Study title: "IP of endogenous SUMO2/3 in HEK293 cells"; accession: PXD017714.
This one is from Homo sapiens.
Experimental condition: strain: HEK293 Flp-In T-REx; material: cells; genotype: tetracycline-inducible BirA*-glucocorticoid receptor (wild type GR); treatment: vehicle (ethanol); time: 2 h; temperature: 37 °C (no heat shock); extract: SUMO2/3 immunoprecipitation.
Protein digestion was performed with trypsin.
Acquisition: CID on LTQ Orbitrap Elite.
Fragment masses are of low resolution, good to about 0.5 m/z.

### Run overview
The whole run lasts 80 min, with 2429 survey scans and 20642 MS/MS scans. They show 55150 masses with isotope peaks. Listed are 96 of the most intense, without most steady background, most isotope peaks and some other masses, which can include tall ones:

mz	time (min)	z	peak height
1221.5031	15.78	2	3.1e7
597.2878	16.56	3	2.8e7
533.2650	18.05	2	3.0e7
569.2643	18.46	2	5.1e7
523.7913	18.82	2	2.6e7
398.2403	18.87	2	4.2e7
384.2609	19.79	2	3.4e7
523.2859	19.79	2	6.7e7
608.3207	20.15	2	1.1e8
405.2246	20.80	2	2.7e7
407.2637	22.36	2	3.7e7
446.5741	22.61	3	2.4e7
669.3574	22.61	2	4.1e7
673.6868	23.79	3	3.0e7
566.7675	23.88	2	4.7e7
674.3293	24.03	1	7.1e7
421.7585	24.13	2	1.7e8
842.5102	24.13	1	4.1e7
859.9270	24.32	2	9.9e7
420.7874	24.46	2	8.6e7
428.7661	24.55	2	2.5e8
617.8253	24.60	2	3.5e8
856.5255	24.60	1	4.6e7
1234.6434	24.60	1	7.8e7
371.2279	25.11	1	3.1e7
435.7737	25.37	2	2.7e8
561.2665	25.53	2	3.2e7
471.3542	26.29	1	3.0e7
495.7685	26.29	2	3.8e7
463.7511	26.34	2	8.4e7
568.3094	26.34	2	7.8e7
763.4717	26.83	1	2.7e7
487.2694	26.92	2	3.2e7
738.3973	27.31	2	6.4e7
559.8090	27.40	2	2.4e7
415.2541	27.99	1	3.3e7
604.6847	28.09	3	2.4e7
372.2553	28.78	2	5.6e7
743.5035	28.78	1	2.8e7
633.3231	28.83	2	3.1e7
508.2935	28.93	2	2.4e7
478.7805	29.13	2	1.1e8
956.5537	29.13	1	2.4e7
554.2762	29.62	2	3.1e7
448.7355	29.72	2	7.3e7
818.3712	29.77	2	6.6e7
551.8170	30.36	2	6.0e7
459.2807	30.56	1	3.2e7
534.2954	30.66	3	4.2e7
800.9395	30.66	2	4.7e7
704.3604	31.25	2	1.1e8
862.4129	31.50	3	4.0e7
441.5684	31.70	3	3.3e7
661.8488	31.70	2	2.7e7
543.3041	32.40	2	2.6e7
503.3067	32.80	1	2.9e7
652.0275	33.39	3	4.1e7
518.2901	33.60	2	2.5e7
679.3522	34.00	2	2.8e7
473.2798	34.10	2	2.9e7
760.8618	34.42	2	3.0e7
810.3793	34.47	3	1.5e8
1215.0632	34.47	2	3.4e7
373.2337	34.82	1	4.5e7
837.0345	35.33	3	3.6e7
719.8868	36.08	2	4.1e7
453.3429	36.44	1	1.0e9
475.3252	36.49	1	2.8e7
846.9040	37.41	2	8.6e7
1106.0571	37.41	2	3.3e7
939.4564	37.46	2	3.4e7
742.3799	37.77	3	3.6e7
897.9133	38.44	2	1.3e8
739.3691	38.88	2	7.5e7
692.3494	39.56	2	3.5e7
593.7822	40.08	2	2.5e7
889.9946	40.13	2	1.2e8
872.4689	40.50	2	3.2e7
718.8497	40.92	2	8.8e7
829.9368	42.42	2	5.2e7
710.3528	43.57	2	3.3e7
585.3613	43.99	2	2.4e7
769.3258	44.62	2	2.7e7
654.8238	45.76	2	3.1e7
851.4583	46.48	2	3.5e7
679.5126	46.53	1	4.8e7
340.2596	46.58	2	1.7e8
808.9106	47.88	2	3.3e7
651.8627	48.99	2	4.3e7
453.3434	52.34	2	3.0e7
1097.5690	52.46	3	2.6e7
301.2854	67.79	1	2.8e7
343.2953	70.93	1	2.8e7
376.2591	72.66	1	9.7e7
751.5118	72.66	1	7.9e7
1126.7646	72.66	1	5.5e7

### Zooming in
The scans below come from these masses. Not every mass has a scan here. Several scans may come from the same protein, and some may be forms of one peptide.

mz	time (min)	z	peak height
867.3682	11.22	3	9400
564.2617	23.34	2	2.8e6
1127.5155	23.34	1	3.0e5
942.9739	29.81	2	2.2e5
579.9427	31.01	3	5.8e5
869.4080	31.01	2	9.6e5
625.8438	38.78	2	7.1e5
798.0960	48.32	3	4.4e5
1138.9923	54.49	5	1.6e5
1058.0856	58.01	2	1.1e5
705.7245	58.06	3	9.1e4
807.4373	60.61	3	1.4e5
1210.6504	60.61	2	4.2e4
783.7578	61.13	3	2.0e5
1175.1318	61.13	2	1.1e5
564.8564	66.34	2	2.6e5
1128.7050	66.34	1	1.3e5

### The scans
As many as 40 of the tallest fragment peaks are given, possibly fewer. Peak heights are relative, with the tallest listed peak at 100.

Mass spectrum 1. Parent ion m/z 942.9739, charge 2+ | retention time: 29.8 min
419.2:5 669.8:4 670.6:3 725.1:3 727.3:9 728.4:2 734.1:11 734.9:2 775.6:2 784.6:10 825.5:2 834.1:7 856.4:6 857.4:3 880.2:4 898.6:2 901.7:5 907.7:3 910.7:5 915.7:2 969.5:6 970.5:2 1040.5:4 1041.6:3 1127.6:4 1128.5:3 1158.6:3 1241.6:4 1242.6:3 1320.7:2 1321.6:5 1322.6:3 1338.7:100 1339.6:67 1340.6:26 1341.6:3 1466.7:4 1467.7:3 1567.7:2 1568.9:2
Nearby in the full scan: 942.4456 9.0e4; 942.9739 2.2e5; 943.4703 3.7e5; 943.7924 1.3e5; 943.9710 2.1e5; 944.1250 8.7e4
Call: AFVTKPNSALESC(+57.02)SFAR [very likely, 90%]
Protein: Ran GTPase-activating protein 1 (RANGAP1, P46060)
Annotation: y12+ (1338.7); y12+ iso1 (1339.6); y13++ (734.1); y14++ (784.6); y6+ (727.3); y15++ (834.1); y7+ (856.4); y8+ (969.5); b4+ (419.2); y12-NH3+ (1321.6); y12++ (669.8); y9+ (1040.5); y10+ (1127.6); y13+ (1466.7); y11+ (1241.6); y12-NH3+ iso1 (1322.6); y16++ (907.7); y10+ iso1 (1128.5); y9+ iso1 (1041.6); y7+ iso1 (857.4); y13+ iso1 (1467.7); y11+ iso1 (1242.6); b11+ (1158.6); y8+ iso1 (970.5); y14+ iso1 (1568.9); y12-H2O+ (1320.7); y14+ (1567.7); y6+ iso1 (728.4)

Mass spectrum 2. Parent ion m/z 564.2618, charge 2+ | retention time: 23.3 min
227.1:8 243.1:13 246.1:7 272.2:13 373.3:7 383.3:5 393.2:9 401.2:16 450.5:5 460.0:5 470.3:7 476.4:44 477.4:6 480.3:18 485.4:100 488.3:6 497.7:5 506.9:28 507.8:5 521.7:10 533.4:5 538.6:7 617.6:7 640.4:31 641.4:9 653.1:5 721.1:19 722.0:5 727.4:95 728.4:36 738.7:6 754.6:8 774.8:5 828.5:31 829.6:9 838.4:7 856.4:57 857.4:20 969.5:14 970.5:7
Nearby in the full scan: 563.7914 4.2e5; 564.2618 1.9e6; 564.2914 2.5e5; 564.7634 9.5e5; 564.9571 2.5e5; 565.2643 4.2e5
Relative to scan 1, this peptide measures about 757.42 Da lighter. Recurring here: scan 1's y6+, y7+ and y8+. Moved by the same mass: scan 1's b11+ to 401.2 (b4+ here).
Call: SALESC(+57.02)SFAR [near certain, 99%]
Protein: Ran GTPase-activating protein 1 (RANGAP1, P46060)
Annotation: y8++ (485.4); y6+ (727.4); y7+ (856.4); y8-H2O++ (476.4); y6+ iso1 (728.4); y5+ (640.4); y7+ iso1 (857.4); y4+ (480.3); b4+ (401.2); y8+ (969.5); b3+ (272.2); y3+ (393.2); y5+ iso1 (641.4); y8+ iso1 (970.5); y7-H2O+ (838.4); y2+ (246.1); a4+ (373.3); b5-H2O+ (470.3); b5+ (488.3); b4-H2O+ (383.3)

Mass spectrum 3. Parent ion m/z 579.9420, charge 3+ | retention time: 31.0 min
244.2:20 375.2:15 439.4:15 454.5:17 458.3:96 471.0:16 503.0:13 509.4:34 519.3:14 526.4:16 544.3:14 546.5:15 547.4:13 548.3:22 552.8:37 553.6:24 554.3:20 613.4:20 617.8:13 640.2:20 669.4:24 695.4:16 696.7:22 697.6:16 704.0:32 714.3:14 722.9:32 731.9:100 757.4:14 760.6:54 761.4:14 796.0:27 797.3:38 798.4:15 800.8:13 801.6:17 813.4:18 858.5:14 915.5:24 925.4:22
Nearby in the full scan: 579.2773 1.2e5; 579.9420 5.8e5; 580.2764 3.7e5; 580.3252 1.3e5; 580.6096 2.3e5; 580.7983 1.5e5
Call: M(+15.99)ALNHMVQQDYFPK [near certain, 98%]
Protein: Ran GTPase-activating protein 1 (RANGAP1, P46060)
Annotation: y12++ (760.6); y6+ (797.3); y11++ (704.0); y13++ (796.0); y5+ (669.4); y7+ (925.4); y2+ (244.2); y4+ (554.3); b7+ (813.4); b9-H2O++ (526.4); y6+ iso1 (798.4); b6+ (714.3)

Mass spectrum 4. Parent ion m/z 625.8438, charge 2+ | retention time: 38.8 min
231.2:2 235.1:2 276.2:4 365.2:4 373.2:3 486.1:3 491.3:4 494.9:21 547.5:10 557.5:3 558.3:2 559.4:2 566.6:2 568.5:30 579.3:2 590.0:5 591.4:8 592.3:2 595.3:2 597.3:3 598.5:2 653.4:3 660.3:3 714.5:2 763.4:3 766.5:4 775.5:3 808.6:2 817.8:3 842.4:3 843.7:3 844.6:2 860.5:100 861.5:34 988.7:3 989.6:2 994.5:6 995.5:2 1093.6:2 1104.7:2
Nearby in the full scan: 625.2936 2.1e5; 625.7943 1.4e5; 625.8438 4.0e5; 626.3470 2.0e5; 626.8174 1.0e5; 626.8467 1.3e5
Call: DFKPGDLIFAK [near certain, 99%]
Protein: PC4 and SFRS1-interacting protein (PSIP1, O75475)
Annotation: y8+ (860.5); y8+ iso1 (861.5); y10++ (568.5); y9++ (494.9); y5+ (591.4); y3+ (365.2); y8-H2O+ (842.4); b6+ (660.3); y9+ (988.7); b3-H2O+ (373.2); y7+ (763.4); a2+ (235.1); y5+ iso1 (592.3); b10+ (1104.7); y9+ iso1 (989.6)

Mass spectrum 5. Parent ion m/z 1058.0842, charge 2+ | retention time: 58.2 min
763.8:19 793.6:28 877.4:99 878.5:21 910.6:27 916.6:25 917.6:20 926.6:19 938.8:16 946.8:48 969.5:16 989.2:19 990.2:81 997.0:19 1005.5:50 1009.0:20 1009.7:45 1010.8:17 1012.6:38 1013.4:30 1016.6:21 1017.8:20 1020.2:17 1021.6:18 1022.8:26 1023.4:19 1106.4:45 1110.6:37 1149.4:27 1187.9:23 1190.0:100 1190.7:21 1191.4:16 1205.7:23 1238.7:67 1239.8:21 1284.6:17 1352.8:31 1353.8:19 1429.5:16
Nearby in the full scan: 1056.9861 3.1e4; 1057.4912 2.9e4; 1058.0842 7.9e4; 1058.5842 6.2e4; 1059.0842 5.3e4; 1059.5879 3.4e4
Call: ALAPLLLAFVTKPNSALESC(+57.02) [very likely, 90%]
Protein: Ran GTPase-activating protein 1 (RANGAP1, P46060)
Annotation: y8+ (877.4); b12+ (1238.7); y9+ (1005.5); y10+ (1106.4); b10+ (1009.7); b11+ (1110.6); y12+ (1352.8); b9+ (910.6); y19++ (1022.8); y11+ (1205.7); b12+ iso1 (1239.8); y8+ iso1 (878.5); y12+ iso1 (1353.8); b10+ iso1 (1010.8)

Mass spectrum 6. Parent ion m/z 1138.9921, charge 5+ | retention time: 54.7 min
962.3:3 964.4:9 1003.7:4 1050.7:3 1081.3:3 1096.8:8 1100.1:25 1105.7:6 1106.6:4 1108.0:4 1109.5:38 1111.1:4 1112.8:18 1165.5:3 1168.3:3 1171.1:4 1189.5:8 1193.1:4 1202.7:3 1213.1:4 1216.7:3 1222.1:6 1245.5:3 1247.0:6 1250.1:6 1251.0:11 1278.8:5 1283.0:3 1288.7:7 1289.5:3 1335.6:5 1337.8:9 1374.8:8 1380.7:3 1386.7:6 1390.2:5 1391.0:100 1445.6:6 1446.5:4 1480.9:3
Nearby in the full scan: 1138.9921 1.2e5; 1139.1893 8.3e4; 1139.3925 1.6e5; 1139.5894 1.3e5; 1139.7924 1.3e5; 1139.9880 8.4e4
Call: unknown

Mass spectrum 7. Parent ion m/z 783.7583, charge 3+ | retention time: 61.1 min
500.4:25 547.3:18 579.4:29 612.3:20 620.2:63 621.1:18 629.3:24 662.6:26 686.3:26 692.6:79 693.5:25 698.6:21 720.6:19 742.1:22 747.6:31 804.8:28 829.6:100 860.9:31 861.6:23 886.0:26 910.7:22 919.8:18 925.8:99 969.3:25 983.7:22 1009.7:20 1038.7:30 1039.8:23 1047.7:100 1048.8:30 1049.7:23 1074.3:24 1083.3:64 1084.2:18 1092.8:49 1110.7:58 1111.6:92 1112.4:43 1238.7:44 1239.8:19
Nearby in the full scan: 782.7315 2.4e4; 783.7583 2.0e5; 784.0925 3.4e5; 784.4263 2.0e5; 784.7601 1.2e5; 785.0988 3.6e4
Against scan 5, this peptide measures about 234.10 Da heavier. Recurring here: that scan's b9+, b10+, b11+ and b12+. Shifted by that mass: that scan's y8+ to 1111.6 (y10+ here).
Call: ALAPLLLAFVTKPNSALESC(+57.02)SF [near certain, 99%]
Protein: Ran GTPase-activating protein 1 (RANGAP1, P46060)
Annotation: y15++ (829.6); y19++ (1047.7); b18++ (925.8); y10+ (1111.6); b7+ (692.6); y20++ (1083.3); b12++ or y11++ (620.2); b11+ (1110.7); b21++ (1092.8); b12+ (1238.7); y10+ iso1 (1112.4); b17++ (860.9); y19-H2O++ (1038.7); b6+ (579.4); b16++ (804.8); y16++ (886.0); b7+ iso1 (693.5); b19++ (969.3); y4+ (500.4); y5+ (629.3); y20-H2O++ (1074.3); b9+ (910.7); b10+ (1009.7); b12+ iso1 (1239.8); y13++ (720.6)

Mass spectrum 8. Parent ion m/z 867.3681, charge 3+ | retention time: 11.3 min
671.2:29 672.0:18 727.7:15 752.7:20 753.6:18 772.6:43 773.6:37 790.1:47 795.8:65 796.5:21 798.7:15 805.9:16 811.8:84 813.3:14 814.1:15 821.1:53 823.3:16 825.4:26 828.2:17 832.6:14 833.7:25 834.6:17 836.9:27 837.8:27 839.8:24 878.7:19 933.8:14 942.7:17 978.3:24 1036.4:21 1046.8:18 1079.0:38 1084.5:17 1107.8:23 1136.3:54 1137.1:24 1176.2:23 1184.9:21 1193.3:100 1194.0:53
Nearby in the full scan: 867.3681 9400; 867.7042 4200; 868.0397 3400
Call: TLNGGSDAQDGNQPQHN(+0.98)GESNEDSK [long shot, 30%]; TLNGGSDAQDGN(+0.98)QPQHNGESNEDSK [long shot, 15%]; TLNGGSDAQDGNQPQHNGESNEDSK selected as M+1 [long shot, 10%]; TLNGGSDAQDGNQ(+0.98)PQHNGESNEDSK [long shot, 10%]
Protein: PC4 and SFRS1-interacting protein (PSIP1, O75475), if the peptide is right
Annotation (best match): y23++ (1193.3); y22++ (1136.3); y15++ (821.1); y18++ (978.3); y21++ (1107.8); y19++ (1036.4); y16++ (878.7)

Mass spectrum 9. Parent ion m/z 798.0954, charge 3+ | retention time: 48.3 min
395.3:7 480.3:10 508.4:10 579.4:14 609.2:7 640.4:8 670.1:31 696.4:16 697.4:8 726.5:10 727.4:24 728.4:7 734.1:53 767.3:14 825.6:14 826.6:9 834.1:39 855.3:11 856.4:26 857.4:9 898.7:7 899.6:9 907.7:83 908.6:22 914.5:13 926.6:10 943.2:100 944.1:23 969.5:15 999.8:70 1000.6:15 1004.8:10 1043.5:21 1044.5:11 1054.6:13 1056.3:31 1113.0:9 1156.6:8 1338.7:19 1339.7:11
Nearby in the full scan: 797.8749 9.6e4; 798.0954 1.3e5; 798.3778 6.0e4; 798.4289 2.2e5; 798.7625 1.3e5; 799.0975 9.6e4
Against scan 1, this peptide measures about 507.33 Da heavier. Shared peaks include that scan's y6+, y7+, y8+, y12+, y12++, y13++, y15++ and y16++. Shifted by that mass: that scan's b4+ to 926.6 (b9+ here).
Call: APLLLAFVTKPNSALESC(+57.02)SFAR [near certain, 99%]
Protein: Ran GTPase-activating protein 1 (RANGAP1, P46060)
Annotation: y17++ (943.2); y16++ (907.7); y18++ (999.8); y13++ (734.1); y15++ (834.1); y12++ (670.1); y19++ (1056.3); y7+ (856.4); y6+ (727.4); y12+ (1338.7); y8+ (969.5); b6+ (579.4); b8+ (825.6); b10+ (1054.6); y12+ iso1 (1339.7); b5+ (508.4); b7+ (726.5); y4+ (480.3); b9+ (926.6); b8+ iso1 (826.6); y20++ (1113.0); y7+ iso1 (857.4); y5+ (640.4); b4+ (395.3); y6+ iso1 (728.4)

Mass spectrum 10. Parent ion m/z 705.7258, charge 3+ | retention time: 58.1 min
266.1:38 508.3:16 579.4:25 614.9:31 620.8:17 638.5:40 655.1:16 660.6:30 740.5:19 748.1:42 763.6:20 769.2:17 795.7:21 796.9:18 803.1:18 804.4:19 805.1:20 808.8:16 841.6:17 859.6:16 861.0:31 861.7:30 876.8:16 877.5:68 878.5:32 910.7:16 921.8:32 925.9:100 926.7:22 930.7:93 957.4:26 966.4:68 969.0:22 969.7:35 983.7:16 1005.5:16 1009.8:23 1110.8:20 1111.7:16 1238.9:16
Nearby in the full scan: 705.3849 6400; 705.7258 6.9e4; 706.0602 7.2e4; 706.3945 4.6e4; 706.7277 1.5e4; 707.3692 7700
The same neutral mass as scan 5, in a different charge state and at about the same time. The peaks in common include that scan's b9+, b10+, b11+, b12+, y8+ and y9+.
Call: ALAPLLLAFVTKPNSALESC(+57.02) [near certain, 99%]
Protein: Ran GTPase-activating protein 1 (RANGAP1, P46060)
Annotation: b18++ (925.9); y17++ (930.7); y18++ (966.4); y8+ (877.5); y2+ (266.1); y8+ iso1 (878.5); b17++ (861.0); b6+ or y5+ (579.4); b10+ (1009.8); b19++ (969.0); b16-H2O++ (795.7); b11+ (1110.8); b8+ (763.6); b16++ (804.4); b15++ or y14++ (769.2); y9+ (1005.5); y4+ (508.3); b9+ (910.7); b12+ (1238.9); b11+ iso1 (1111.7)

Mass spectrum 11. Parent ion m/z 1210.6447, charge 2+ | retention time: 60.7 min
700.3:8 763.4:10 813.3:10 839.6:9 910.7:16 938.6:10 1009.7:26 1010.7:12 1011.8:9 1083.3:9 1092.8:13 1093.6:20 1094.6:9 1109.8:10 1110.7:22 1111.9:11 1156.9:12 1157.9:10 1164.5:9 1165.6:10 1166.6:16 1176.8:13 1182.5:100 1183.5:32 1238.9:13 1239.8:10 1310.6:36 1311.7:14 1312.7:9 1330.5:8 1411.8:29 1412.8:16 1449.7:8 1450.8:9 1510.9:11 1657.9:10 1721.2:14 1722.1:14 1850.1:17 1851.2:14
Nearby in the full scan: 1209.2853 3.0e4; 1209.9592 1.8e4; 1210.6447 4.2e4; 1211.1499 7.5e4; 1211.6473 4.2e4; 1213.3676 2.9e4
Relative to scan 7, this peptide measures about 71.02 Da heavier. Recurring here: that scan's b9+, b10+, b11+ and b12+. Shifted by that mass, divided by the ion's charge: scan 7's b7+ to 763.4 (b8+ here), y5+ to 700.3 (y6+ here), y10+ to 1182.5 (y11+ here), y19++ to 1083.3 (y20++ here).
Call: ALAPLLLAFVTKPNSALESC(+57.02)SFA [near certain, 99%]
Protein: Ran GTPase-activating protein 1 (RANGAP1, P46060)
Annotation: y11+ (1182.5); y12+ (1310.6); y11+ iso1 (1183.5); y13+ (1411.8); b10+ (1009.7); b11+ (1110.7); b18+ (1850.1); b9+ (910.7); y13+ iso1 (1412.8); y12+ iso1 (1311.7); b17+ iso1 (1722.1); b17+ (1721.2); b18+ iso1 (1851.2); b12+ (1238.9); b11-H2O+ or b21++ (1092.8); b10+ iso1 (1010.7); b11+ iso1 (1111.9); y14+ (1510.9); y7+ (813.3); b12+ iso1 (1239.8); b8+ (763.4); y11-NH3+ (1165.6); y15+ (1657.9); y21-H2O++ (1109.8); y20++ (1083.3); b14+ iso1 (1450.8); y11-H2O+ (1164.5); b14+ (1449.7); y6+ (700.3)

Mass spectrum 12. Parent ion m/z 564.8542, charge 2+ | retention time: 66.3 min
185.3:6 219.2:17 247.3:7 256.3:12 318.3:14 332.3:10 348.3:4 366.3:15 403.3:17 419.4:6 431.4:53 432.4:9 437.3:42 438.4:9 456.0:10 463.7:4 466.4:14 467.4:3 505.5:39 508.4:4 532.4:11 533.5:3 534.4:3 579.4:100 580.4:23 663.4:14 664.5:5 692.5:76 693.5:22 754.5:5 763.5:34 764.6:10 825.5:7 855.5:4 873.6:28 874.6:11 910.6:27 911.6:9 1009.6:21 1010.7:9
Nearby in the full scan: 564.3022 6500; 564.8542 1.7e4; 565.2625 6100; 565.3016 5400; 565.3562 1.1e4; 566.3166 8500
Against scan 5, the neutral mass is about 986.46 Da lighter. The peaks in common include scan 5's b9+ and b10+. Moved by the same mass: that scan's y11+ to 219.2 (y2+ here), y12+ to 366.3 (y3+ here).
Call: ALAPLLLAFVT [near certain, 99%]
Protein: Ran GTPase-activating protein 1 (RANGAP1, P46060)
Annotation: b6+ (579.4); b7+ (692.5); y4+ (437.3); b8+ (763.5); y8+ (873.6); b9+ (910.6); b6+ iso1 (580.4); b7+ iso1 (693.5); b10+ (1009.6); y2+ (219.2); y3+ (366.3); b5+ (466.4); y6+ (663.4); b3+ (256.3); y5-H2O+ (532.4); y8+ iso1 (874.6); b8+ iso1 (764.6); b9+ iso1 (911.6); y4+ iso1 (438.4); b10+ iso1 (1010.7); b2+ (185.3); y4-H2O+ (419.4); y3-H2O+ (348.3); y8-H2O+ (855.5); y5-H2O+ iso1 (533.5); b5+ iso1 (467.4)

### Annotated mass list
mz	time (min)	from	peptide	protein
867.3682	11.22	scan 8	TLNGGSDAQDGNQPQHN(+0.98)GESNEDSK (only a guess)	PSIP1, if the peptide is right
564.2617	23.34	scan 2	SALESC(+57.02)SFAR	RANGAP1
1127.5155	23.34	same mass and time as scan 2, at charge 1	SALESC(+57.02)SFAR	RANGAP1
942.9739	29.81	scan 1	AFVTKPNSALESC(+57.02)SFAR	RANGAP1
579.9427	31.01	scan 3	M(+15.99)ALNHMVQQDYFPK	RANGAP1
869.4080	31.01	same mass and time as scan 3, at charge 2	M(+15.99)ALNHMVQQDYFPK	RANGAP1
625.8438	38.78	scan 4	DFKPGDLIFAK	PSIP1
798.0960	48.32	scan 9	APLLLAFVTKPNSALESC(+57.02)SFAR	RANGAP1
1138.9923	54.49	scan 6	no label	-
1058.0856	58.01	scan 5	ALAPLLLAFVTKPNSALESC(+57.02)	RANGAP1
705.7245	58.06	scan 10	ALAPLLLAFVTKPNSALESC(+57.02)	RANGAP1
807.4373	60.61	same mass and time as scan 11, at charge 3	ALAPLLLAFVTKPNSALESC(+57.02)SFA	RANGAP1
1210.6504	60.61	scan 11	ALAPLLLAFVTKPNSALESC(+57.02)SFA	RANGAP1
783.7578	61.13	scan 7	ALAPLLLAFVTKPNSALESC(+57.02)SF	RANGAP1
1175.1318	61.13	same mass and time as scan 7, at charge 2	ALAPLLLAFVTKPNSALESC(+57.02)SF	RANGAP1
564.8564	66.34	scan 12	ALAPLLLAFVT	RANGAP1
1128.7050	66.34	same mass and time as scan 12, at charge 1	ALAPLLLAFVT	RANGAP1

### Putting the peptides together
- Scans 1, 2, 3, 5, 7, 9, 10, 11 and 12: 8 peptides of Ran GTPase-activating protein 1 (RANGAP1, P46060). These scans cover residues 540-577 of its 587 residues.